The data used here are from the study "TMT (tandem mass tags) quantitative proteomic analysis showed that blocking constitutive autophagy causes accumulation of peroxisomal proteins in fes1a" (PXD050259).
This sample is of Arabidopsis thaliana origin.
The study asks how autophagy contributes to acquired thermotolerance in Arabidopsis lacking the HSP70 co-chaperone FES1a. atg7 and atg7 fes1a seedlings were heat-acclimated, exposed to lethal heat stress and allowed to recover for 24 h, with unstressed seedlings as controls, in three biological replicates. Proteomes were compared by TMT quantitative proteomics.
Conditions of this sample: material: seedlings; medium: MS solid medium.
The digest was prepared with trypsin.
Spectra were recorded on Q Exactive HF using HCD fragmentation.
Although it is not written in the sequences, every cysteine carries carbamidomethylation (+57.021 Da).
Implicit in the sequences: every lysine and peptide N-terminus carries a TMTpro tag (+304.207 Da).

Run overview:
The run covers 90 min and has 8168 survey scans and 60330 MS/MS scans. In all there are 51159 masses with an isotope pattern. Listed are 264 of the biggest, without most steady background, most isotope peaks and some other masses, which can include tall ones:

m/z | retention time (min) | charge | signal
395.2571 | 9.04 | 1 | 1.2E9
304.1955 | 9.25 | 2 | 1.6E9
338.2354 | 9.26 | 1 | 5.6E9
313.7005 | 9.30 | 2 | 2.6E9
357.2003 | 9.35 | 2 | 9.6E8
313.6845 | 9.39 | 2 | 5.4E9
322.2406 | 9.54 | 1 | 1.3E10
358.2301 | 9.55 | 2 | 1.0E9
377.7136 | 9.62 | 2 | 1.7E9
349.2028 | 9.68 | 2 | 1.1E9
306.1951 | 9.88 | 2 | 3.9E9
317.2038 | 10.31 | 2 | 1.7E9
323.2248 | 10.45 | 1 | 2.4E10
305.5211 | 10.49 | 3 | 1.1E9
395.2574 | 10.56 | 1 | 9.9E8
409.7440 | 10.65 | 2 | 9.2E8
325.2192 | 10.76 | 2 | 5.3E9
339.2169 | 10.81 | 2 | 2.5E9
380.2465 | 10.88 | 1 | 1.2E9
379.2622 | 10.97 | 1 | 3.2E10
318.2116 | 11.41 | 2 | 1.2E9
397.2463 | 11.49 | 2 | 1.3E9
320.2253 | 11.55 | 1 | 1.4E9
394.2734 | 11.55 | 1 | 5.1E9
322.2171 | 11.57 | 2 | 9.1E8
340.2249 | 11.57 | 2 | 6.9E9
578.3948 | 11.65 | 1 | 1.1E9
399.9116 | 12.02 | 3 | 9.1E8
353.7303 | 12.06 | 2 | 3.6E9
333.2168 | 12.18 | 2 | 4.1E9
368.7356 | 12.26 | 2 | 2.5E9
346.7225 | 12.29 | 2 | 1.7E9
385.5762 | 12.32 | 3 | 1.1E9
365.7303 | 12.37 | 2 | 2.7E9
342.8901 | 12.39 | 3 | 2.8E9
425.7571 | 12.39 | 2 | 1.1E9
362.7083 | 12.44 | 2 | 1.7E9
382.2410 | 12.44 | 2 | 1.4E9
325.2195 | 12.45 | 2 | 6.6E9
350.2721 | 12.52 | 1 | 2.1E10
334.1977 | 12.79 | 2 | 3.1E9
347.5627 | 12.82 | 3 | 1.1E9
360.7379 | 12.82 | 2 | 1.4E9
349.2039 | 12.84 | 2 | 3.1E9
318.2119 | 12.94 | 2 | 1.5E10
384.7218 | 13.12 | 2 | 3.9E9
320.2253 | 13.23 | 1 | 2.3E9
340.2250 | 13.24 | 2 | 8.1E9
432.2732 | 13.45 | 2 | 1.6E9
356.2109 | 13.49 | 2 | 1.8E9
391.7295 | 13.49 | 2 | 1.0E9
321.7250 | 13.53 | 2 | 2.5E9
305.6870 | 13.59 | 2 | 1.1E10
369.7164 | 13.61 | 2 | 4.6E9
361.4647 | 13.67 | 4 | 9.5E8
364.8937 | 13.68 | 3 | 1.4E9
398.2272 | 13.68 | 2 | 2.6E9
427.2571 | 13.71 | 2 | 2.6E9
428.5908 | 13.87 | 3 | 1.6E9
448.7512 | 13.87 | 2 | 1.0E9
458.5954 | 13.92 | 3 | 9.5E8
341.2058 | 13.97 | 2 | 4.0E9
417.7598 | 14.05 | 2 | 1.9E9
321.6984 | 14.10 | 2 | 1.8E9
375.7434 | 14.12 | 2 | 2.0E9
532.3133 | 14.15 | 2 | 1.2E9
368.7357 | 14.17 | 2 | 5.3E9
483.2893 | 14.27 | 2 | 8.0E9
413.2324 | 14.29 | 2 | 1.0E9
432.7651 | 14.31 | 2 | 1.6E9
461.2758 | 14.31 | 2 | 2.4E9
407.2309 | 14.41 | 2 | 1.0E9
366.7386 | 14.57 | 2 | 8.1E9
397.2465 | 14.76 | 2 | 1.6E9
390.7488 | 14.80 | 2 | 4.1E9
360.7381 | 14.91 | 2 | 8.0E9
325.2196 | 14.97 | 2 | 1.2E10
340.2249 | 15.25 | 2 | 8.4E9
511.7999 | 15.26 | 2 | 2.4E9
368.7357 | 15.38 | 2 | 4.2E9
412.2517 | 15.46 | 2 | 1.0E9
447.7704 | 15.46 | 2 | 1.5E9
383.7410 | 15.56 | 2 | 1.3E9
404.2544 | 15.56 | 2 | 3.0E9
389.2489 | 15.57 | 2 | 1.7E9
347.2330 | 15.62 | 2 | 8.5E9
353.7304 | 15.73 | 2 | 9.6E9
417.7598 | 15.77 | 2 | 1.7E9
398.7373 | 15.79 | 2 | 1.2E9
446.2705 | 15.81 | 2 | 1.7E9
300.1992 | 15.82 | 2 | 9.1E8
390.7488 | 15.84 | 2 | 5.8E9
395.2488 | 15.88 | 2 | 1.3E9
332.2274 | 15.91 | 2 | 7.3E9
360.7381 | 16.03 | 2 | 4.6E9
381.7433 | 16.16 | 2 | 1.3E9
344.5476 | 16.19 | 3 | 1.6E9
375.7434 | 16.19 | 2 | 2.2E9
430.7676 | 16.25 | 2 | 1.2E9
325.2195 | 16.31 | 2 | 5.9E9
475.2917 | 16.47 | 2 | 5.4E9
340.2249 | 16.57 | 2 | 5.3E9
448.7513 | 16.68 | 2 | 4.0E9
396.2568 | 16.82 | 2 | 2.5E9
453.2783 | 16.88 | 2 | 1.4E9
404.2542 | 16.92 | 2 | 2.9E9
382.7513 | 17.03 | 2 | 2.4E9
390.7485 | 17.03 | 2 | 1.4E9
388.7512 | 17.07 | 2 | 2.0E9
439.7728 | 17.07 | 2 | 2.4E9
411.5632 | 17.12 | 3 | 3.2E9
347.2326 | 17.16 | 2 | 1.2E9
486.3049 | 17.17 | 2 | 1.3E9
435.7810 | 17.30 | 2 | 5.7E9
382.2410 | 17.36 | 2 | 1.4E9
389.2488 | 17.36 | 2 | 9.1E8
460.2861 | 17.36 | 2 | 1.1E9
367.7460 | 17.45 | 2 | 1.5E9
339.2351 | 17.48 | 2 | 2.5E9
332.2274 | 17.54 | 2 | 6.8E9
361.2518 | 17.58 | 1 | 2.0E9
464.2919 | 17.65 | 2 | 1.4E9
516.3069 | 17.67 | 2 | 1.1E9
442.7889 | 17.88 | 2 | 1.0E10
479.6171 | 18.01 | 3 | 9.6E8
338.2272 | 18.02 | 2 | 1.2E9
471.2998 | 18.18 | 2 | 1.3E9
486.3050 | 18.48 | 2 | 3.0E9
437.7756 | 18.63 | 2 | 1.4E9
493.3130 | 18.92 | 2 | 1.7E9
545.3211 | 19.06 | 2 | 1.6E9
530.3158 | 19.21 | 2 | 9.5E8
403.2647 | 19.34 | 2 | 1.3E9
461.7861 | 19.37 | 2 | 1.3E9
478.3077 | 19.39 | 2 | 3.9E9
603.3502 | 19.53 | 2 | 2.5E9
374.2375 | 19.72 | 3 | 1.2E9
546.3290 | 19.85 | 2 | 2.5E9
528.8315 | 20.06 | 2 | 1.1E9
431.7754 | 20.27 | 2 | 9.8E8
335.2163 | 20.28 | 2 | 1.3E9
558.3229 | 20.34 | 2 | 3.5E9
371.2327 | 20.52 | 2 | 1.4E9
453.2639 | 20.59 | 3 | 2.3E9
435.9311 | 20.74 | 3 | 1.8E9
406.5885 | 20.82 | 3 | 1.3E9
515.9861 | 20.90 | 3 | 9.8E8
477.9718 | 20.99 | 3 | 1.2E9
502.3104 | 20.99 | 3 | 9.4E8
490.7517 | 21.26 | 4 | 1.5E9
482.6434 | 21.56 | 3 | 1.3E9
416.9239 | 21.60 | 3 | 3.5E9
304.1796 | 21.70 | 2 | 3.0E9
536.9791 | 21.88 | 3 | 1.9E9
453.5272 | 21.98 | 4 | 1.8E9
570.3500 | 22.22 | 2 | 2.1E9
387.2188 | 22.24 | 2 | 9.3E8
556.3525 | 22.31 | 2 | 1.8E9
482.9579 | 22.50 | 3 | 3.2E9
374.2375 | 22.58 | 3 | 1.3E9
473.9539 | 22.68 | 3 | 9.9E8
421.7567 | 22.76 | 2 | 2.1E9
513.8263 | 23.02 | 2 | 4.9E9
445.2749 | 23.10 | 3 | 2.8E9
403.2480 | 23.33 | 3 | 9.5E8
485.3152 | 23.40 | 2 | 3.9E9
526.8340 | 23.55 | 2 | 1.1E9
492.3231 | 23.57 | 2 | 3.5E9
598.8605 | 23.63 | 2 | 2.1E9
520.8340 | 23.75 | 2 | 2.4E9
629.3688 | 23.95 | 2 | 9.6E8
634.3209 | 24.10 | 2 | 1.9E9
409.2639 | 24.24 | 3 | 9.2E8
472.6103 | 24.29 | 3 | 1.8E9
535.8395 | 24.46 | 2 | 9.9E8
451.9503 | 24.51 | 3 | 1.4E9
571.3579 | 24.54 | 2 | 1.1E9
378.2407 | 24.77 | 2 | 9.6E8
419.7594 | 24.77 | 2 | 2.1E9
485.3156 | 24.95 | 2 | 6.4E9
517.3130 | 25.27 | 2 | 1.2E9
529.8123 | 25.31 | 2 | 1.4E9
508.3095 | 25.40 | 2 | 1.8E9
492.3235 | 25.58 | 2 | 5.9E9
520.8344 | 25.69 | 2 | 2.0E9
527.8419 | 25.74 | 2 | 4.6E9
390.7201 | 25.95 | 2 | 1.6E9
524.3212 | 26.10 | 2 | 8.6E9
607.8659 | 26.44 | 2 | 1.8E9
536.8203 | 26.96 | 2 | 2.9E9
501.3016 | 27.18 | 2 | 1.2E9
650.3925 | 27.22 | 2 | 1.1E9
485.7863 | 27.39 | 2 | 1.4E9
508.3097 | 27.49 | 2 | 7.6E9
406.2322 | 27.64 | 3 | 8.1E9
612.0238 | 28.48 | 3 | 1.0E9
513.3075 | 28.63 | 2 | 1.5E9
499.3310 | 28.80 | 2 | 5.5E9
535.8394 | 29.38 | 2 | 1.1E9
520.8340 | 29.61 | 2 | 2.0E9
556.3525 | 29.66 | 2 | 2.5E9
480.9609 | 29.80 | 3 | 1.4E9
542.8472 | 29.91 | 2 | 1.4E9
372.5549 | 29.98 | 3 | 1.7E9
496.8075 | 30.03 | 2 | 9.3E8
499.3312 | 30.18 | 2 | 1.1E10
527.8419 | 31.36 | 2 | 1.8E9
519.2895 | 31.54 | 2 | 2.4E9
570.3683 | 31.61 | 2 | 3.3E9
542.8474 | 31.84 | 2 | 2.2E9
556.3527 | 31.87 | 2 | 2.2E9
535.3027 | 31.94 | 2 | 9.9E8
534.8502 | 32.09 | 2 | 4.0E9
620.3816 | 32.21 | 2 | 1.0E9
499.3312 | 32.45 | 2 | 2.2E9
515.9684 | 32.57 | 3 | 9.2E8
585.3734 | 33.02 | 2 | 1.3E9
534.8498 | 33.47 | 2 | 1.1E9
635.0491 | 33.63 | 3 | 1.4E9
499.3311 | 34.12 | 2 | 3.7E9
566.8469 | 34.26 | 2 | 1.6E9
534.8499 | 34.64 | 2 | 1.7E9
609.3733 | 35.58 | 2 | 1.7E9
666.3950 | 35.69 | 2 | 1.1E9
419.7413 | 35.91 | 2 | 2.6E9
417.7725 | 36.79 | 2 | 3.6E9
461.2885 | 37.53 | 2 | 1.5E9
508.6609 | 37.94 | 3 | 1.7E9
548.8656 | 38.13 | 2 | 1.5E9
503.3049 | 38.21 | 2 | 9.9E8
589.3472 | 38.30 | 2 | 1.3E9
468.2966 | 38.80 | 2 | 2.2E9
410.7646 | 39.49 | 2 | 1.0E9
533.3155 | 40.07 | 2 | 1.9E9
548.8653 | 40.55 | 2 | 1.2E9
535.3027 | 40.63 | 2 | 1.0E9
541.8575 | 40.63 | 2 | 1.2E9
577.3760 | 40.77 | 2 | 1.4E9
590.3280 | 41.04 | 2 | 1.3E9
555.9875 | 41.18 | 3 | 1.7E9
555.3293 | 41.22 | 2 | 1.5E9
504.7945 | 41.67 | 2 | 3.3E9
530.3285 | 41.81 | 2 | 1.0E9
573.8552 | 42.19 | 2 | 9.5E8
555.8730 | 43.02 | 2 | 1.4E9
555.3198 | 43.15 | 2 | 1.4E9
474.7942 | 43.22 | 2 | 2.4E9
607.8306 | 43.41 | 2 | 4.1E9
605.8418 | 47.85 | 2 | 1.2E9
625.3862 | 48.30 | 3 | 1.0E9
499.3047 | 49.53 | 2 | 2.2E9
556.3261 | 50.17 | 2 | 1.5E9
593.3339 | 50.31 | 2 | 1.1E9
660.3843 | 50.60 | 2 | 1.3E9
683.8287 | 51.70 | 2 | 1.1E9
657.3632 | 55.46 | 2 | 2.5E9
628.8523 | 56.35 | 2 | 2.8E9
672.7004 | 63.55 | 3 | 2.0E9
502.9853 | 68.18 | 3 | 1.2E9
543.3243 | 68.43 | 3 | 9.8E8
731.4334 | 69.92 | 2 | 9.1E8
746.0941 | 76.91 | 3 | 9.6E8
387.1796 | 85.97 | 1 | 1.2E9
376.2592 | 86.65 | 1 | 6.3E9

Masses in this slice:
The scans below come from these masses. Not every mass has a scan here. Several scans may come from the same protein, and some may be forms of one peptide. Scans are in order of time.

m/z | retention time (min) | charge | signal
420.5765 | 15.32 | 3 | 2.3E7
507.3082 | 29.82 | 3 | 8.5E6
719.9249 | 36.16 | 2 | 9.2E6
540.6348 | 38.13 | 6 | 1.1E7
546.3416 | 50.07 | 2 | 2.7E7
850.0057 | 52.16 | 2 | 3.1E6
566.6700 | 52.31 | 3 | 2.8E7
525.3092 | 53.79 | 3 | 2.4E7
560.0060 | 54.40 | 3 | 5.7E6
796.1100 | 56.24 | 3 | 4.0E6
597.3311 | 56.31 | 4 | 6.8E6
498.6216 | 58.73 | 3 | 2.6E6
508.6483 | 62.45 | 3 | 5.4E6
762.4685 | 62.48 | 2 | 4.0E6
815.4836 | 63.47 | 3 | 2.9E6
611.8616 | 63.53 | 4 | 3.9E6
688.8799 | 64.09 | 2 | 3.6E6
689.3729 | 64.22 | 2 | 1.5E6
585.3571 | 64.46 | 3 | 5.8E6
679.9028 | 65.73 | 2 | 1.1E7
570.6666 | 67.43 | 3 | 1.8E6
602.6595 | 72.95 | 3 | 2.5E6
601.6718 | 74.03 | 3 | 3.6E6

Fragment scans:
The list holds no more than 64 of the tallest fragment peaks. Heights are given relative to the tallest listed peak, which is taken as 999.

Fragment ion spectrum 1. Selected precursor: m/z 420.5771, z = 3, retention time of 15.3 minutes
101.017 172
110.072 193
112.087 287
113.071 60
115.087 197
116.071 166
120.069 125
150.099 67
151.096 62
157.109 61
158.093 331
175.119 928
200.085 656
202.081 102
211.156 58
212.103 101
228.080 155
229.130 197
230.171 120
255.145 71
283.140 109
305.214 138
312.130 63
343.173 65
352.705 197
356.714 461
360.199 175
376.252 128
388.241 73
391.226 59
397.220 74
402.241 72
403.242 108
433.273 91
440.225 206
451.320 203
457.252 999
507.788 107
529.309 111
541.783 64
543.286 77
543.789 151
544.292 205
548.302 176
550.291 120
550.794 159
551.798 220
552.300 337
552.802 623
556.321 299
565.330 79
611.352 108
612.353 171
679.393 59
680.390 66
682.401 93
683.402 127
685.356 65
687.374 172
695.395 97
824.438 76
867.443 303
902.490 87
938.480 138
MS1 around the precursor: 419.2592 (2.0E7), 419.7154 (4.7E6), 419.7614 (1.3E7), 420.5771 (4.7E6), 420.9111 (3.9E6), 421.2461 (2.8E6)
Labelled peaks: 112.087 -> Imm-R-NH3, 157.109 -> y1-H2O, 158.093 -> y1-NH3, 175.119 -> y1, 212.103 -> internal PGG, 229.130 -> y5++, 283.140 -> internal PGGA, 305.214 -> intact tag, 343.173 -> y4-NH3, 352.705 -> b4++, 356.714 -> y7++, 360.199 -> y4, 376.252 -> b1, 402.241 -> b5++, 433.273 -> b2, 440.225 -> y5-NH3, 457.252 -> y5, 507.788 -> b8++, 548.302 -> b3, 556.321 -> y6, 687.374 -> b4-NH3, 695.395 -> y7-NH3, 867.443 -> y9-NH3
Sequence: AGDRVPGGAR
Posterior probability: 0.99
Alternative assignments: none in contention

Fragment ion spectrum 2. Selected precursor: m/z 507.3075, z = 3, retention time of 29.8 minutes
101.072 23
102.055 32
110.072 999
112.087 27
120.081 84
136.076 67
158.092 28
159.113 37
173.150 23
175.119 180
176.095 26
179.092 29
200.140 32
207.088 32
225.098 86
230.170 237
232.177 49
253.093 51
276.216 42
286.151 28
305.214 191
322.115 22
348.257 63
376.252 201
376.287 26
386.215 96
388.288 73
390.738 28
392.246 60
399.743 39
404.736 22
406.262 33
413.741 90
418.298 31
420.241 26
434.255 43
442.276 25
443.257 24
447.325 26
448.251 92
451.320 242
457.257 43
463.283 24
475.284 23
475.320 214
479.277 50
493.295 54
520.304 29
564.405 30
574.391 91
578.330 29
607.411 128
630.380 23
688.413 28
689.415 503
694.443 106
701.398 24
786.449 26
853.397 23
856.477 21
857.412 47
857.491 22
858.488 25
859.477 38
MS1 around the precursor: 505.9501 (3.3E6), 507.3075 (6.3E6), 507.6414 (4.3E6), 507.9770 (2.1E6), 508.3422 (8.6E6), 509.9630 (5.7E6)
Labelled peaks: 110.072 -> Imm-H, 207.088 -> internal HS-H2O, 225.098 -> internal HS, 253.093 -> internal DH, 305.214 -> intact tag, 348.257 -> a1, 376.252 -> b1, 404.736 -> b5-H2O++, 413.741 -> b5++, 447.325 -> a2, 448.251 -> b6-H2O++, 451.320 -> y1, 457.257 -> b6++, 475.320 -> b2, 574.391 -> b3, 607.411 -> y3, 689.415 -> b4, 694.443 -> y4
Sequence: AVVDHSVGK
Posterior probability: 0.99
Alternative assignments: none in contention

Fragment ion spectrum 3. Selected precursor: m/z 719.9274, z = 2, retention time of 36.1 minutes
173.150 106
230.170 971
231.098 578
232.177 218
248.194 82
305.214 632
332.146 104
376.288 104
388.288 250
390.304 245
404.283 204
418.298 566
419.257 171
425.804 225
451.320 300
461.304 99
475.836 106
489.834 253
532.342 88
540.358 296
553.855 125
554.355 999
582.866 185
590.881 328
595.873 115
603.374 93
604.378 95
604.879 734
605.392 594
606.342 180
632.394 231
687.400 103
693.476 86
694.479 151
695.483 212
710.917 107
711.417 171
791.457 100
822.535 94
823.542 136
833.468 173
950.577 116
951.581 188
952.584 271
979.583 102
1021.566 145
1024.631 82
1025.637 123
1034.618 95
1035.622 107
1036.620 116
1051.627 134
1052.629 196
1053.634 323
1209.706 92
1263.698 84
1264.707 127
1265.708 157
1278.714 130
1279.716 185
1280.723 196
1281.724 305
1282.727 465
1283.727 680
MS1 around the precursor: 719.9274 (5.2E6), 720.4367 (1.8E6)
Labelled peaks: 305.214 -> intact tag, 419.257 -> b1, 451.320 -> y1, 532.342 -> b2, 603.374 -> b3, 604.378 -> b3 M+1, 605.392 -> y3, 687.400 -> b4-NH3, 710.917 -> precursor-NH3++, 711.417 -> precursor-NH3++ M+1, 833.468 -> b5
Sequence: NLATEPGK via the M+1 peak
Posterior probability: 0.50
Alternative assignments: anything else (0.50)

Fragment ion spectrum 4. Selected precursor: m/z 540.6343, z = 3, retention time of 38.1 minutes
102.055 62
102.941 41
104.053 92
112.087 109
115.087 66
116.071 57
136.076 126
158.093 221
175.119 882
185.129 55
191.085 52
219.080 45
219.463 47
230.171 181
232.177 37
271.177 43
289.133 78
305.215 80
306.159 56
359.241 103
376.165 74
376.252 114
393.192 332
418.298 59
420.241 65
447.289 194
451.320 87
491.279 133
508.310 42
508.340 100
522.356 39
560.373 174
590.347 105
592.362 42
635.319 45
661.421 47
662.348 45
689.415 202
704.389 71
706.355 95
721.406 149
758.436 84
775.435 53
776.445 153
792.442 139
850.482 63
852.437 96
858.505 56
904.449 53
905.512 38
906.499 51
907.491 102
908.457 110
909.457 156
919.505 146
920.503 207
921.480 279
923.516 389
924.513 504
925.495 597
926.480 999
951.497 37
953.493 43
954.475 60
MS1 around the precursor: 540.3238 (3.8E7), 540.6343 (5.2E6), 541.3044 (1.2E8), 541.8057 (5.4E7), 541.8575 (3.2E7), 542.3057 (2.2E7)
Labelled peaks: 136.076 -> Imm-Y, 305.215 -> intact tag, 420.241 -> b1, 451.320 -> y1, 491.279 -> b2, 508.340 -> y2, 590.347 -> b3, 704.389 -> b4, 758.436 -> y4
Sequence: DAVNASSYGK
Posterior probability: 0.90
Alternative assignments: none in contention

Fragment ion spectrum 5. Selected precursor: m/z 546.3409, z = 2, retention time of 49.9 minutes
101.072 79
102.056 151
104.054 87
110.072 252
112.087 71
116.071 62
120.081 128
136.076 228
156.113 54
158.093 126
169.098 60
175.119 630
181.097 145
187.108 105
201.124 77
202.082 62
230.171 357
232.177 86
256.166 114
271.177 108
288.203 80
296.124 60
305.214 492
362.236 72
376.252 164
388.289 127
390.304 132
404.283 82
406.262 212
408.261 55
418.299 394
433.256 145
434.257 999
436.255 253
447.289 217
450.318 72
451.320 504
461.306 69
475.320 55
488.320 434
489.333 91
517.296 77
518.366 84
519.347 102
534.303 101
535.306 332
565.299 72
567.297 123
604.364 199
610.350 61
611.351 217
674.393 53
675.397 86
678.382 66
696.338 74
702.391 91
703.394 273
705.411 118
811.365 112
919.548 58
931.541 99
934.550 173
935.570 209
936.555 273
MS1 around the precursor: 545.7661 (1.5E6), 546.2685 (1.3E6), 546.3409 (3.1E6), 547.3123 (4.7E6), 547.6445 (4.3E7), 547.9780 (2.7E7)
Labelled peaks: 112.087 -> Imm-R-NH3, 158.093 -> y1-NH3, 175.119 -> y1, 271.177 -> y2-NH3, 288.203 -> y2, 305.214 -> intact tag, 390.304 -> a1, 418.299 -> b1, 488.320 -> y4, 489.333 -> b2, 604.364 -> b3, 705.411 -> b4
Sequence: LADTVIR
Posterior probability: 0.90
Alternative assignments: none in contention

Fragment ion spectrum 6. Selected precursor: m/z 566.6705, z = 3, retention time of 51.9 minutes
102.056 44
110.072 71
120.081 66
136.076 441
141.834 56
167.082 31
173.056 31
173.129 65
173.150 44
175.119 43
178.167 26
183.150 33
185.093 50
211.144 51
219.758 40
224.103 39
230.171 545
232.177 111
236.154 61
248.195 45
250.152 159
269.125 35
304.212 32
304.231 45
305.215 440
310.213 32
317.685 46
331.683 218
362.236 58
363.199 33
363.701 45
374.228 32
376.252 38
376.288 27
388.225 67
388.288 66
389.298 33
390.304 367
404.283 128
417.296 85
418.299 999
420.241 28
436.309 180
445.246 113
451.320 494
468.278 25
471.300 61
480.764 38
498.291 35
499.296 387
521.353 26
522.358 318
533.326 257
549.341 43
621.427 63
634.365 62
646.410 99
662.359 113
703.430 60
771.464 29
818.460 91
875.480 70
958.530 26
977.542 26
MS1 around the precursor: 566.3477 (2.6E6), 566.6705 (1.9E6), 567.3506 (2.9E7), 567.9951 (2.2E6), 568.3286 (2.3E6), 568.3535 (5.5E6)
Labelled peaks: 102.056 -> Imm-E, 305.215 -> intact tag, 376.288 -> a1, 404.283 -> b1, 451.320 -> y1, 498.291 -> y7++, 522.358 -> y2, 533.326 -> b2, 621.427 -> y3, 646.410 -> b3, 703.430 -> b4, 818.460 -> b5, 875.480 -> b6
Sequence: VELGDGTTVAK
Posterior probability: 0.99
Alternative assignments: none in contention

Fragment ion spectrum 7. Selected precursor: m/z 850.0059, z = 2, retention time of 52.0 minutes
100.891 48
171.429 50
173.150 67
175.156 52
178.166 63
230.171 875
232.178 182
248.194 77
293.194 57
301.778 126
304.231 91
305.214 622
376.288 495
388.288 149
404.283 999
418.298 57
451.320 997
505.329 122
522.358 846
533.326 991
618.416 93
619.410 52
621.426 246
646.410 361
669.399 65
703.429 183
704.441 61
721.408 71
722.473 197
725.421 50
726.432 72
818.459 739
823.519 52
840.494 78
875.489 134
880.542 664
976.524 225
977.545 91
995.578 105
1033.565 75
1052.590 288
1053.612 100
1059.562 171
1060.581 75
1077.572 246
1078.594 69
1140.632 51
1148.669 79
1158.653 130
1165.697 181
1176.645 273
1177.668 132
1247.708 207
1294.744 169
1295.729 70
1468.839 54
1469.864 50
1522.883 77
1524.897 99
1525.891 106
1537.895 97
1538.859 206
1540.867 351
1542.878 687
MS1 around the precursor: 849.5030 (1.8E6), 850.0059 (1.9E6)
Labelled peaks: 305.214 -> intact tag, 376.288 -> a1, 404.283 -> b1, 451.320 -> y1, 505.329 -> a2, 522.358 -> y2, 533.326 -> b2, 618.416 -> a3, 621.426 -> y3, 646.410 -> b3, 703.429 -> b4, 722.473 -> y4, 818.459 -> b5, 823.519 -> y5, 840.494 -> precursor-H2O++, 880.542 -> y6, 976.524 -> b7, 995.578 -> y7, 1052.590 -> y8, 1059.562 -> b8-H2O, 1077.572 -> b8, 1176.645 -> b9
Sequence: VELGDGTTVAK via the M+1 peak
Posterior probability: 0.99
Alternative assignments: none in contention

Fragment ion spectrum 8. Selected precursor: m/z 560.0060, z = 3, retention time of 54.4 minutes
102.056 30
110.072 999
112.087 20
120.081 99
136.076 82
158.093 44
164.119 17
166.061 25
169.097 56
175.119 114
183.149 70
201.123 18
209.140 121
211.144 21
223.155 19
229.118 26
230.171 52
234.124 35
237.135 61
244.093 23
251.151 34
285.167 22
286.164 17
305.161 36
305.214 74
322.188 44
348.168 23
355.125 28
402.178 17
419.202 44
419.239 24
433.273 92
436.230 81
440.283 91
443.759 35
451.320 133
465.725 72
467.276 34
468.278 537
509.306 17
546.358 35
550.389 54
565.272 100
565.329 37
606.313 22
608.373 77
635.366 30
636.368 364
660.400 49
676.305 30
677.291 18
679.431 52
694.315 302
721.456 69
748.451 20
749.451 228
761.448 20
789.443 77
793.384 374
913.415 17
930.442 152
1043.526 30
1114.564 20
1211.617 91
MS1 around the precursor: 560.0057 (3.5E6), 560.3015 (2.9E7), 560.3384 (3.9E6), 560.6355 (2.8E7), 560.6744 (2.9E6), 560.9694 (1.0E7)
Labelled peaks: 102.056 -> Imm-E, 305.214 -> intact tag, 433.273 -> b1, 451.320 -> y1, 546.358 -> b2, 550.389 -> y2, 660.400 -> b3, 679.431 -> y3, 761.448 -> a4, 789.443 -> b4
Sequence: QLNEPIEVK
Posterior probability: 0.90
Alternative assignments: none in contention
Further peaks fit a co-eluting peptide: YPALHVEENFR (3+, m/z 560.30): 175.119 -> y1, 322.188 -> y2, 436.230 -> y3, 565.272 -> y4, 565.329 -> b2, 636.368 -> b3, 694.315 -> y5, 749.451 -> b4, 793.384 -> y6, 930.442 -> y7, 1043.526 -> y8, 1114.564 -> y9, 1211.617 -> y10

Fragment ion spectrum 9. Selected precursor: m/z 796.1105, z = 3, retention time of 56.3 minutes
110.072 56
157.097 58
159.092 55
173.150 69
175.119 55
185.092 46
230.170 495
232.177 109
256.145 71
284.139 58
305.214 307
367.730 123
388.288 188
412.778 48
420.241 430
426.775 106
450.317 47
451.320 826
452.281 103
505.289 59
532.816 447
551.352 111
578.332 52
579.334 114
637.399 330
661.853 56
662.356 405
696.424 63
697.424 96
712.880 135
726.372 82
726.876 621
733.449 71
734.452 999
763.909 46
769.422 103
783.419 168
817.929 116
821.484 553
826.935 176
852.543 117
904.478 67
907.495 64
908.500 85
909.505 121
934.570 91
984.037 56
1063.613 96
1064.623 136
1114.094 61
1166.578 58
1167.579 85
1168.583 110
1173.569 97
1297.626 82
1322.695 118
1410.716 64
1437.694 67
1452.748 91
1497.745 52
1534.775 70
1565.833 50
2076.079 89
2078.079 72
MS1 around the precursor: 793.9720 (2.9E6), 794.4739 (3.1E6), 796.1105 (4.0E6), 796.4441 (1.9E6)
Labelled peaks: 157.097 -> internal SP-CO, 159.092 -> Imm-W, 185.092 -> internal SP, 256.145 -> internal PW-CO, 284.139 -> internal PW, 305.214 -> intact tag, 367.730 -> y3++, 420.241 -> b1, 426.775 -> b2++, 451.320 -> y1, 532.816 -> b4++, 637.399 -> y2, 661.853 -> y9++, 662.356 -> b7++, 726.876 -> b8++, 734.452 -> y3, 783.419 -> b9++, 817.929 -> b10-H2O++, 821.484 -> y4, 826.935 -> b10++, 852.543 -> b2, 934.570 -> y5, 984.037 -> y12++, 1063.613 -> y6, 1064.623 -> b4, 1322.695 -> y9, 1452.748 -> b8, 1534.775 -> y11, 1565.833 -> b9
Sequence: DKPDGSDEISPWK
Posterior probability: 0.99
Alternative assignments: none in contention

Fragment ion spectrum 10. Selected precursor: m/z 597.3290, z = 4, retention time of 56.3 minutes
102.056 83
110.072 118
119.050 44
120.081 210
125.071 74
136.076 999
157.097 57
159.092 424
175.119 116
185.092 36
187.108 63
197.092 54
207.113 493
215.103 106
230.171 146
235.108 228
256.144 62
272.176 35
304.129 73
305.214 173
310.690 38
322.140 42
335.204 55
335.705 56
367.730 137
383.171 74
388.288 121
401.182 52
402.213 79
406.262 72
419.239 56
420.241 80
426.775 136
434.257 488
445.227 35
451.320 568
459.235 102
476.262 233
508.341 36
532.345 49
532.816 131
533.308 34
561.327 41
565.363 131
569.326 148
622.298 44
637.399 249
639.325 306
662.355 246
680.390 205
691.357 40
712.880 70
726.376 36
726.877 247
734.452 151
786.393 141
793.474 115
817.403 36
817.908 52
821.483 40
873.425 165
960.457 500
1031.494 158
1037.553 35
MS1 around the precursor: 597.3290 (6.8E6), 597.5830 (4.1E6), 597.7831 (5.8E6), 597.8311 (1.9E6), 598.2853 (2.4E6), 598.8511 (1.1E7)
Same neutral mass as scan 9, at another charge and at about the same time. Shared peaks include scan 9's b4++, b7++, b8++, y1, y2, y3, y3++ and y4.
Labelled peaks: 102.056 -> Imm-E, 159.092 -> Imm-W, 305.214 -> intact tag, 310.690 -> y2-NH3++, 367.730 -> y3++, 420.241 -> b1, 426.775 -> b2++, 451.320 -> y1, 532.816 -> b4++, 561.327 -> b5++, 637.399 -> y2, 662.355 -> b7++, 726.877 -> b8++, 734.452 -> y3, 821.483 -> y4
Sequence: DKPDGSDEISPWK
Posterior probability: 0.90
Alternative assignments: none in contention

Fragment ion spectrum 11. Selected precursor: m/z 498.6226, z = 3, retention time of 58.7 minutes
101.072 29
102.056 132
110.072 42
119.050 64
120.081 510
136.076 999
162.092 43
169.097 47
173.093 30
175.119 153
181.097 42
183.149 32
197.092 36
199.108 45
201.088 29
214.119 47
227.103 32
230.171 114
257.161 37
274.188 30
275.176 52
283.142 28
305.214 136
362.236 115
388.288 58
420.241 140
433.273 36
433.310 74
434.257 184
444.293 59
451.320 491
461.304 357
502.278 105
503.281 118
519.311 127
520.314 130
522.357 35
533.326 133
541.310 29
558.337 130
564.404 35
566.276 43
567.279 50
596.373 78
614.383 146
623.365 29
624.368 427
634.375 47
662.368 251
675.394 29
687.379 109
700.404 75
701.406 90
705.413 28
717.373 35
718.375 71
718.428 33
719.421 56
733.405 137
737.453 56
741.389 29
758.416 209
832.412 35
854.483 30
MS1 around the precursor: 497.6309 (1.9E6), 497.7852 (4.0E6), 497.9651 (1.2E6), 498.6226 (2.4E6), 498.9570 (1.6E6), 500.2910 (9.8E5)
Labelled peaks: 102.056 -> Imm-E, 120.081 -> Imm-F, 136.076 -> Imm-Y, 173.093 -> internal EA-CO, 201.088 -> internal EA, 305.214 -> intact tag, 433.310 -> y1-H2O, 434.257 -> b1, 451.320 -> y1, 533.326 -> b2, 596.373 -> y2-H2O, 614.383 -> y2, 634.375 -> a3, 662.368 -> b3, 705.413 -> a4, 733.405 -> b4
Sequence: EVEAFYK
Posterior probability: 0.99
Alternative assignments: none in contention

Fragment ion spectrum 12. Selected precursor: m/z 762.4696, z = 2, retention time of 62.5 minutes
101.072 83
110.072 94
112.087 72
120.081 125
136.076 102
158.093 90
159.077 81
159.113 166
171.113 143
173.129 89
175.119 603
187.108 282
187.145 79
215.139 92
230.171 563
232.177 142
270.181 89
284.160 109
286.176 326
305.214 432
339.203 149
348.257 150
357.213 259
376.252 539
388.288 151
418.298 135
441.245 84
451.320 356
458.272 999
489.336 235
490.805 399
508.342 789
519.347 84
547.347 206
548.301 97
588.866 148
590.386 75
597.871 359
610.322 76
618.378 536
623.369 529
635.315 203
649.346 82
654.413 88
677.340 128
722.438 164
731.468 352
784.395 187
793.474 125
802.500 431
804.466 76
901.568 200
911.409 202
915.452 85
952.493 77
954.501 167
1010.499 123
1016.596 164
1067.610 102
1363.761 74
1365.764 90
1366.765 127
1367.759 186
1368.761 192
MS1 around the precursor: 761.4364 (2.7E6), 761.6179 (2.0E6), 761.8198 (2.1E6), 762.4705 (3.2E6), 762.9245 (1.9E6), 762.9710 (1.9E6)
Labelled peaks: 305.214 -> intact tag, 348.257 -> a1, 376.252 -> b1, 451.320 -> y1, 489.336 -> b2, 508.342 -> y2, 590.386 -> a3, 618.378 -> b3, 623.369 -> y3, 722.438 -> y4, 731.468 -> b4, 793.474 -> y5, 802.500 -> b5, 901.568 -> b6, 1016.596 -> b7
Sequence: ALELAVN[Deamidated]GK
Posterior probability: 0.99
Alternative assignments: none in contention

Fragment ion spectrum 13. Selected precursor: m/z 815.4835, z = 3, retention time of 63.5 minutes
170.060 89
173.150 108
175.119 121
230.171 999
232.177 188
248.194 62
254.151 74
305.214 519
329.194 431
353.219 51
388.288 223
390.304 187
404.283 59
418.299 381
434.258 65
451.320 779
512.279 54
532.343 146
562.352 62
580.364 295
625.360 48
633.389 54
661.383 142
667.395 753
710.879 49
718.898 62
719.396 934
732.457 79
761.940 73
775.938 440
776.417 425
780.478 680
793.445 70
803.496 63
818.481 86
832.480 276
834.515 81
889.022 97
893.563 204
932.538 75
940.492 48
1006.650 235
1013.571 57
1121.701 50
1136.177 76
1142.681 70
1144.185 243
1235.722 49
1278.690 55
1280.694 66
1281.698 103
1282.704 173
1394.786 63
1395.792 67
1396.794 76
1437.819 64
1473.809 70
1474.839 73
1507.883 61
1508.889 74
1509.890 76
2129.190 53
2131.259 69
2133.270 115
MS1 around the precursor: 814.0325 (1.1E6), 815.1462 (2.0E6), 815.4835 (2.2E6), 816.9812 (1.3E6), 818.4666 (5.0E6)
Labelled peaks: 305.214 -> intact tag, 390.304 -> a1, 418.299 -> b1, 451.320 -> y1, 532.343 -> b2, 562.352 -> y2-H2O, 580.364 -> y2, 633.389 -> a3, 661.383 -> b3, 667.395 -> y3, 710.879 -> b7-NH3++, 719.396 -> b7++, 775.938 -> b8++, 776.417 -> b4, 780.478 -> y4, 832.480 -> b9++, 834.515 -> y9++, 889.022 -> b10++, 893.563 -> y5, 932.538 -> b11++, 1006.650 -> y6, 1013.571 -> y12++, 1235.722 -> y8
Sequence: LNEDKNDLILSEK via the M+1 peak
Posterior probability: 0.99
Alternative assignments: none in contention

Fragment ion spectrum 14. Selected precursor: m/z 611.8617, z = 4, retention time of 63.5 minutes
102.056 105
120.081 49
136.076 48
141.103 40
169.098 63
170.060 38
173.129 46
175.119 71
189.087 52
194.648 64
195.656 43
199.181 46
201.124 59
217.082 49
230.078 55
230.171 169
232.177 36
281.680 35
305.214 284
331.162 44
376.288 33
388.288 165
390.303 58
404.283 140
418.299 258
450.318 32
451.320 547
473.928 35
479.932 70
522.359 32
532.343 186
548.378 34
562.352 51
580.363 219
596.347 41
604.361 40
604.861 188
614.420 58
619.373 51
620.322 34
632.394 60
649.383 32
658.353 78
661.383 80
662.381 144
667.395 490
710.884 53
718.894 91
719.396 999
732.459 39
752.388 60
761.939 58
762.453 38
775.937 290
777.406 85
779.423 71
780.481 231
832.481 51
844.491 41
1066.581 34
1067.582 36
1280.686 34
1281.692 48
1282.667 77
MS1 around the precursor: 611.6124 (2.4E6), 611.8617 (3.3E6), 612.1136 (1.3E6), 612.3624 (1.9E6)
Labelled peaks: 102.056 -> Imm-E, 173.129 -> internal LS-CO, 189.087 -> internal SE-CO, 201.124 -> internal LS, 217.082 -> internal SE, 230.078 -> internal ND, 281.680 -> y2-H2O++, 305.214 -> intact tag, 390.303 -> a1, 418.299 -> b1, 451.320 -> y1, 532.343 -> b2, 562.352 -> y2-H2O, 580.363 -> y2, 596.347 -> b5-NH3++, 604.861 -> b5++, 649.383 -> y3-H2O, 661.383 -> b3, 662.381 -> internal DKN, 667.395 -> y3, 710.884 -> b7-NH3++, 719.396 -> b7++, 775.937 -> b8++, 777.406 -> internal DKND, 780.481 -> y4, 832.481 -> b9++
Sequence: LNEDKNDLILSEK via the M+1 peak
Posterior probability: 0.99
Alternative assignments: none in contention

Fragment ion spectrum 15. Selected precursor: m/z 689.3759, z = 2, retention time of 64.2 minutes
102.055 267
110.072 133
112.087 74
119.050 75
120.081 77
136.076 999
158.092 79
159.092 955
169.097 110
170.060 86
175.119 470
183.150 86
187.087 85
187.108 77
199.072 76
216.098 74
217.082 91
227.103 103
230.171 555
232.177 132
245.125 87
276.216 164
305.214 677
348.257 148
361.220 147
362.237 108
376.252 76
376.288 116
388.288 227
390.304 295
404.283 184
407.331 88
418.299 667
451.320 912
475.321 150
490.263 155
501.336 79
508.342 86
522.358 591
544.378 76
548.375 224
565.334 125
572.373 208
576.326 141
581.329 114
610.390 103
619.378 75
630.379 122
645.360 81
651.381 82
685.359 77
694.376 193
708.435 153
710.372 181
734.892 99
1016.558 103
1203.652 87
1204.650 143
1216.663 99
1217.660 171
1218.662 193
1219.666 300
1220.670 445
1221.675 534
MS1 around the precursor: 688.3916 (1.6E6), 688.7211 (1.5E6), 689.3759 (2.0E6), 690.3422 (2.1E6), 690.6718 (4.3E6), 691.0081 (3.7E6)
Labelled peaks: 102.055 -> Imm-E, 112.087 -> Imm-R-NH3, 158.092 -> y1-NH3, 159.092 -> Imm-W, 175.119 -> y1, 245.125 -> y2-NH3, 305.214 -> intact tag, 361.220 -> y3, 362.237 -> b1, 490.263 -> y4, 544.378 -> a3, 572.373 -> b3
Sequence: GPLWEEVSR via the M+1 peak
Posterior probability: 0.65
Alternative assignments: anything else (0.35)

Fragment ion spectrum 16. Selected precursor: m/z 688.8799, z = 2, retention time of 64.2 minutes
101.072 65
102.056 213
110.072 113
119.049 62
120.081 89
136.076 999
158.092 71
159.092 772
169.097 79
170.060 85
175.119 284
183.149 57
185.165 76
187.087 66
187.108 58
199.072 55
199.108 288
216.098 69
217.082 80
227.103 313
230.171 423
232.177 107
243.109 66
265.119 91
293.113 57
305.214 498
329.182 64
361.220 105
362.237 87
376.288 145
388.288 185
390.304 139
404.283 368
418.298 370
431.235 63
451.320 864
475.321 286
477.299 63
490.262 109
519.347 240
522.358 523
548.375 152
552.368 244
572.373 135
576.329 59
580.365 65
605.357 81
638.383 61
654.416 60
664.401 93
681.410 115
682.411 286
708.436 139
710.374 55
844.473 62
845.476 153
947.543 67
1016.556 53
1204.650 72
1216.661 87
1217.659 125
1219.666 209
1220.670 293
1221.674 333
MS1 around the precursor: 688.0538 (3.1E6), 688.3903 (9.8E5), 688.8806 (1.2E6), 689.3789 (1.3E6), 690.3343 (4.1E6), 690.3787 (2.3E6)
Labelled peaks: 102.056 -> Imm-E, 158.092 -> y1-NH3, 159.092 -> Imm-W, 175.119 -> y1, 305.214 -> intact tag, 361.220 -> y3, 362.237 -> b1, 490.262 -> y4, 572.373 -> b3
Sequence: GPLWEEVSR
Posterior probability: 0.90
Alternative assignments: none in contention

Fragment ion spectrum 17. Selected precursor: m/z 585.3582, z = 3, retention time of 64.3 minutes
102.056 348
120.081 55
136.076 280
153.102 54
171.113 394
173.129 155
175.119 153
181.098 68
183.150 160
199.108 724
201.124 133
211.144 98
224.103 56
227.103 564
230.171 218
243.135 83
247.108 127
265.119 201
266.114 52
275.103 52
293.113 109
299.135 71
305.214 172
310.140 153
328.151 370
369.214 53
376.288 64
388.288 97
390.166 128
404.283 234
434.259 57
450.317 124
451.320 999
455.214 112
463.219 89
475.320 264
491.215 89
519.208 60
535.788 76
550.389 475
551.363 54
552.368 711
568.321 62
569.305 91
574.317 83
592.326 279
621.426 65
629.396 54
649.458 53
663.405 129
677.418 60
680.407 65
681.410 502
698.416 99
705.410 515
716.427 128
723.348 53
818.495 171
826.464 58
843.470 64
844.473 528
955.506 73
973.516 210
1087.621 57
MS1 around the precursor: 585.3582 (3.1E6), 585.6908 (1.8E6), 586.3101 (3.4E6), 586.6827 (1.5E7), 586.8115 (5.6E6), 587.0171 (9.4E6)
Labelled peaks: 102.056 -> Imm-E, 305.214 -> intact tag, 434.259 -> b1, 451.320 -> y1, 550.389 -> y2, 574.317 -> b3-H2O, 592.326 -> b3, 649.458 -> y3, 677.418 -> a4, 705.410 -> b4, 818.495 -> b5
Sequence: EGTLLEGTVVK
Posterior probability: 0.99
Alternative assignments: none in contention

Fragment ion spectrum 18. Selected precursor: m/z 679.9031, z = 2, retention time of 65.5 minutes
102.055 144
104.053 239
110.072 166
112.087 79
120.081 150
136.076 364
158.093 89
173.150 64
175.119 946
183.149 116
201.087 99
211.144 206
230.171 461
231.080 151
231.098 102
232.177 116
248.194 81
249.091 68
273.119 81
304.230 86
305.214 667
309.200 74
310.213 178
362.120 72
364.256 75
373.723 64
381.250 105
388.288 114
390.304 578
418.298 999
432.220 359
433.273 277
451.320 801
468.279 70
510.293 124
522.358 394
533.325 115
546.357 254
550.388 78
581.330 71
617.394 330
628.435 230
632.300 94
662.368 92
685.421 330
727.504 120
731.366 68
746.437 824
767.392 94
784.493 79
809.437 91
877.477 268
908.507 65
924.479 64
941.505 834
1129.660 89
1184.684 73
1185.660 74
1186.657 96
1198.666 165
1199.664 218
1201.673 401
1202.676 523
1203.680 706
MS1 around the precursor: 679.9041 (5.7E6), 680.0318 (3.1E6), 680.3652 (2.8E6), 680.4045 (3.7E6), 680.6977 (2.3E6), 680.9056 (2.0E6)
Labelled peaks: 102.055 -> Imm-E, 112.087 -> Imm-R-NH3, 158.093 -> y1-NH3, 175.119 -> y1, 273.119 -> y2-NH3, 305.214 -> intact tag, 310.213 -> internal PLV, 381.250 -> internal PLVA, 390.304 -> a1, 418.298 -> b1, 432.220 -> y4, 510.293 -> internal PLVAE, 581.330 -> internal PLVAEA, 628.435 -> b3, 632.300 -> y6, 727.504 -> b4, 731.366 -> y7, 924.479 -> y9-NH3, 941.505 -> y9, 1184.684 -> b9
Sequence: LPLVAEAADR
Posterior probability: 0.99
Alternative assignments: none in contention

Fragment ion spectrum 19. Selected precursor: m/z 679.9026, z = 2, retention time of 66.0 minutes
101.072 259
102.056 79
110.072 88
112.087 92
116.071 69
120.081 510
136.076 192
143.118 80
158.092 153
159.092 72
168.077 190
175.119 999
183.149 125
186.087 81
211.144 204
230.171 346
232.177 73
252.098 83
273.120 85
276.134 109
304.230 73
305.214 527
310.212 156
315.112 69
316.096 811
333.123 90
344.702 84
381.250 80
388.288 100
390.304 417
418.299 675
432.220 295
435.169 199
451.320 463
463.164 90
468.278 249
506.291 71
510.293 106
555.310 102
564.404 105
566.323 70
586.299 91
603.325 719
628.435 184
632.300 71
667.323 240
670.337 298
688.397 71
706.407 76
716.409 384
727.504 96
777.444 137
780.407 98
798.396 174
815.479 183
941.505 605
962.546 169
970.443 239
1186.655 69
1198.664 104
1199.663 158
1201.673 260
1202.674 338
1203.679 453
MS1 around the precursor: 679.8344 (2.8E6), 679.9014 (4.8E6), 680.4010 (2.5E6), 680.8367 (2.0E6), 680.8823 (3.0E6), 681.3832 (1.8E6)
Same precursor as scan 18. Recurring here: that scan's b1, b3, b4, y1, y4, y6 and y9.
Labelled peaks: 102.056 -> Imm-E, 112.087 -> Imm-R-NH3, 158.092 -> y1-NH3, 175.119 -> y1, 273.120 -> y2-NH3, 305.214 -> intact tag, 310.212 -> internal PLV, 381.250 -> internal PLVA, 390.304 -> a1, 418.299 -> b1, 432.220 -> y4, 510.293 -> internal PLVAE, 628.435 -> b3, 632.300 -> y6, 727.504 -> b4, 941.505 -> y9
Sequence: LPLVAEAADR
Posterior probability: 0.99
Alternative assignments: none in contention

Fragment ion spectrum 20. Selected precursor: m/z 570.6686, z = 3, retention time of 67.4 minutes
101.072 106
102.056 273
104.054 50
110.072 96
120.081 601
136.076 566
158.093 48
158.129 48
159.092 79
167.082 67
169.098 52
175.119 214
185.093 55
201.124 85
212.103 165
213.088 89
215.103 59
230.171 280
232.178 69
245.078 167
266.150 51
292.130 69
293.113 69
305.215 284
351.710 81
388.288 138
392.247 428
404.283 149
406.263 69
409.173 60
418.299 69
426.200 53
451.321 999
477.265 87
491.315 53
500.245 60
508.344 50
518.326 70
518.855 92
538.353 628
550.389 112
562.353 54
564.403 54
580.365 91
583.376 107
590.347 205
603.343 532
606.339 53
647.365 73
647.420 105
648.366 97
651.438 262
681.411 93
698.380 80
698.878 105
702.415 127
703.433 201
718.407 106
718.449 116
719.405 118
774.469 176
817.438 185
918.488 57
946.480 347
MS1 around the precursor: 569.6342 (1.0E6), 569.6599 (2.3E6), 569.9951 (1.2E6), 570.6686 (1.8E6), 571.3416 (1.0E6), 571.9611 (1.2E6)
Labelled peaks: 102.056 -> Imm-E, 305.215 -> intact tag, 392.247 -> b1, 426.200 -> internal PNVD, 451.321 -> y1, 538.353 -> y2, 603.343 -> b3, 651.438 -> y3, 702.415 -> b4, 817.438 -> b5, 918.488 -> a6, 946.480 -> b6
Sequence: SPNVDEILSK
Posterior probability: 0.99
Alternative assignments: none in contention
Further peaks fit a co-eluting peptide: GDILAVGVTEK (3+, m/z 570.68): 477.265 -> b2, 580.365 -> y2, 590.347 -> b3, 681.411 -> y3, 703.433 -> b4, 774.469 -> b5

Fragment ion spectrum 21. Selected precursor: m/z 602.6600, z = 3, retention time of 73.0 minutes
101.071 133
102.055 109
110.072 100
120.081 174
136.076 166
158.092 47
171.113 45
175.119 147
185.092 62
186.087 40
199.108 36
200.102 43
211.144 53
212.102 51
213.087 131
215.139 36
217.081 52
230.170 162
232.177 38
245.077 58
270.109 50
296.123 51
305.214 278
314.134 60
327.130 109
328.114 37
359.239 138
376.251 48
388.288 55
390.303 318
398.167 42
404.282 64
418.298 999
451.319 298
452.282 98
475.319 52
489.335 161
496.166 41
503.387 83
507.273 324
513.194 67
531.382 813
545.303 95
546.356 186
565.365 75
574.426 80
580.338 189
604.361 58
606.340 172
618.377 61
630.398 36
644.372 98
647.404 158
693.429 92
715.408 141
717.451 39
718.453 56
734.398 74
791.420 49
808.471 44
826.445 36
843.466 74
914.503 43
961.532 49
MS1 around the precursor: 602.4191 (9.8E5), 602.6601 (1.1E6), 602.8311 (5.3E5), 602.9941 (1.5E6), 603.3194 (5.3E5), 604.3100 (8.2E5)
Labelled peaks: 101.071 -> Imm-Q, 158.092 -> y1-NH3, 175.119 -> y1, 305.214 -> intact tag, 359.239 -> y3, 507.273 -> b2, 545.303 -> y5, 606.340 -> b3, 644.372 -> y6, 715.408 -> y7, 734.398 -> b4, 791.420 -> b5, 826.445 -> y8-NH3, 843.466 -> y8, 914.503 -> y9
Sequence: SDVQGTAQAVADALR
Posterior probability: 0.99
Alternative assignments: none in contention

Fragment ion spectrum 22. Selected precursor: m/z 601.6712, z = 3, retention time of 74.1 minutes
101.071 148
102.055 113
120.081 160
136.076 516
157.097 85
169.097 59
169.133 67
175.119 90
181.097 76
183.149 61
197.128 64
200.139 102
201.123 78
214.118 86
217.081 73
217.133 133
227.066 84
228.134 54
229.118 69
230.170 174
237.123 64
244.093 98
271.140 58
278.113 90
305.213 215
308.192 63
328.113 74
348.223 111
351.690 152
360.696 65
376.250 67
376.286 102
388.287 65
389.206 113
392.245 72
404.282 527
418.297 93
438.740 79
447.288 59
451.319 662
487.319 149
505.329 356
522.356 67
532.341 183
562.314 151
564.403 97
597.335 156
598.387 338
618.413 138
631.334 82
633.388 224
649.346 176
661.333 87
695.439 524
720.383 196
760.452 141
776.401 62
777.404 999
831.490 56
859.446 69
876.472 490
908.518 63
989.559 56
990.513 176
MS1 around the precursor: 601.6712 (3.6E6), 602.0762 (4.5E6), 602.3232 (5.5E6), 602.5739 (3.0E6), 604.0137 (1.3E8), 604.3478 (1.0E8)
Labelled peaks: 102.055 -> Imm-E, 175.119 -> y1, 305.213 -> intact tag, 418.297 -> b1, 532.341 -> b2, 597.335 -> y5-CH4SO, 661.333 -> y5, 760.452 -> b4, 831.490 -> b5, 908.518 -> y8-CH4SO
Sequence: LNIDAPTIPM[Oxidation]ELR
Posterior probability: 0.90
Alternative assignments: none in contention

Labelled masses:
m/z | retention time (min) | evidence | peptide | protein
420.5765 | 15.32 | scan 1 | AGDRVPGGAR | hypothetical protein (A0A7G2F3K0)
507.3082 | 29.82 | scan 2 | AVVDHSVGK | hypothetical protein (A0A7G2F3K0)
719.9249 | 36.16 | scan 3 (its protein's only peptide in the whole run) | NLATEPGK via the M+1 peak (only a guess) | NTMC2T6.1, if the peptide is right (rests on one peptide)
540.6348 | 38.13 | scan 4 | DAVNASSYGK | hypothetical protein (A0A7G2F3K0)
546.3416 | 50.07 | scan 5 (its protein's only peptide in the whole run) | LADTVIR | B'BETA (or a close relative) (rests on one peptide)
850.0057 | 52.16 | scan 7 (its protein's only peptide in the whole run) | VELGDGTTVAK via the M+1 peak | PFP-ALPHA2 (rests on one peptide)
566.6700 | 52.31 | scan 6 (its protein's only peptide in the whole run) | VELGDGTTVAK | PFP-ALPHA2 (rests on one peptide)
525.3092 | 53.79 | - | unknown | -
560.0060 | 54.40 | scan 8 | QLNEPIEVK | PDE338
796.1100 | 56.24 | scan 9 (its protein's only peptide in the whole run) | DKPDGSDEISPWK | Nucleusenvelope protein (Q8VYY8) (rests on one peptide)
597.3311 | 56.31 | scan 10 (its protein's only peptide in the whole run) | DKPDGSDEISPWK | Nucleusenvelope protein (Q8VYY8) (rests on one peptide)
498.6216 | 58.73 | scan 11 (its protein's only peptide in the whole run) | EVEAFYK | ARID6 (rests on one peptide)
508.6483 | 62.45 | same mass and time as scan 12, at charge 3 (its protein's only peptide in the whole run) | ALELAVN[Deamidated]GK | Eukaryotic translation initiation factor 3 subunit M (A0A7G2F7U5) (rests on one peptide)
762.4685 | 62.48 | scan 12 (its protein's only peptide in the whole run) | ALELAVN[Deamidated]GK | Eukaryotic translation initiation factor 3 subunit M (A0A7G2F7U5) (rests on one peptide)
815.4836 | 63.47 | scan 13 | LNEDKNDLILSEK via the M+1 peak | PDE338
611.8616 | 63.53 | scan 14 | LNEDKNDLILSEK via the M+1 peak | PDE338
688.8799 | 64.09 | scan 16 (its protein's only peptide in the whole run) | GPLWEEVSR | DF1 (rests on one peptide)
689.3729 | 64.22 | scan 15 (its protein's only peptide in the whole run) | GPLWEEVSR via the M+1 peak (uncertain) | DF1, if the peptide is right (rests on one peptide)
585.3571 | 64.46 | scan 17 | EGTLLEGTVVK | PDE338
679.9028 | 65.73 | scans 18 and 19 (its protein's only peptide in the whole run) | LPLVAEAADR | TIC20-V (rests on one peptide)
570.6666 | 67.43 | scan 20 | SPNVDEILSK | hypothetical protein (A0A7G2F3K0)
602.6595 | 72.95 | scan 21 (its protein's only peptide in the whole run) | SDVQGTAQAVADALR | Translation initiation factor IF-2, mitochondrial (Q67ZW2) (rests on one peptide)
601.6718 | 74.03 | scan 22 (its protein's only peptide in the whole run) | LNIDAPTIPM[Oxidation]ELR | PSA3 (rests on one peptide)

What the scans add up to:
- Scans 1, 2, 4 and 20: 4 peptides of hypothetical protein (AT9943_LOCUS17753, A0A7G2F3K0). These scans cover residues 271-280, 733-742, 935-943 and 1003-1012 of its 1242 residues.
- Scans 8, 13, 14 and 17: 3 peptides of Protein PIGMENT DEFECTIVE 338, chloroplastic (PDE338, Q9M9H4). These scans cover residues 281-289, 339-351 and 361-371 of its 500 residues.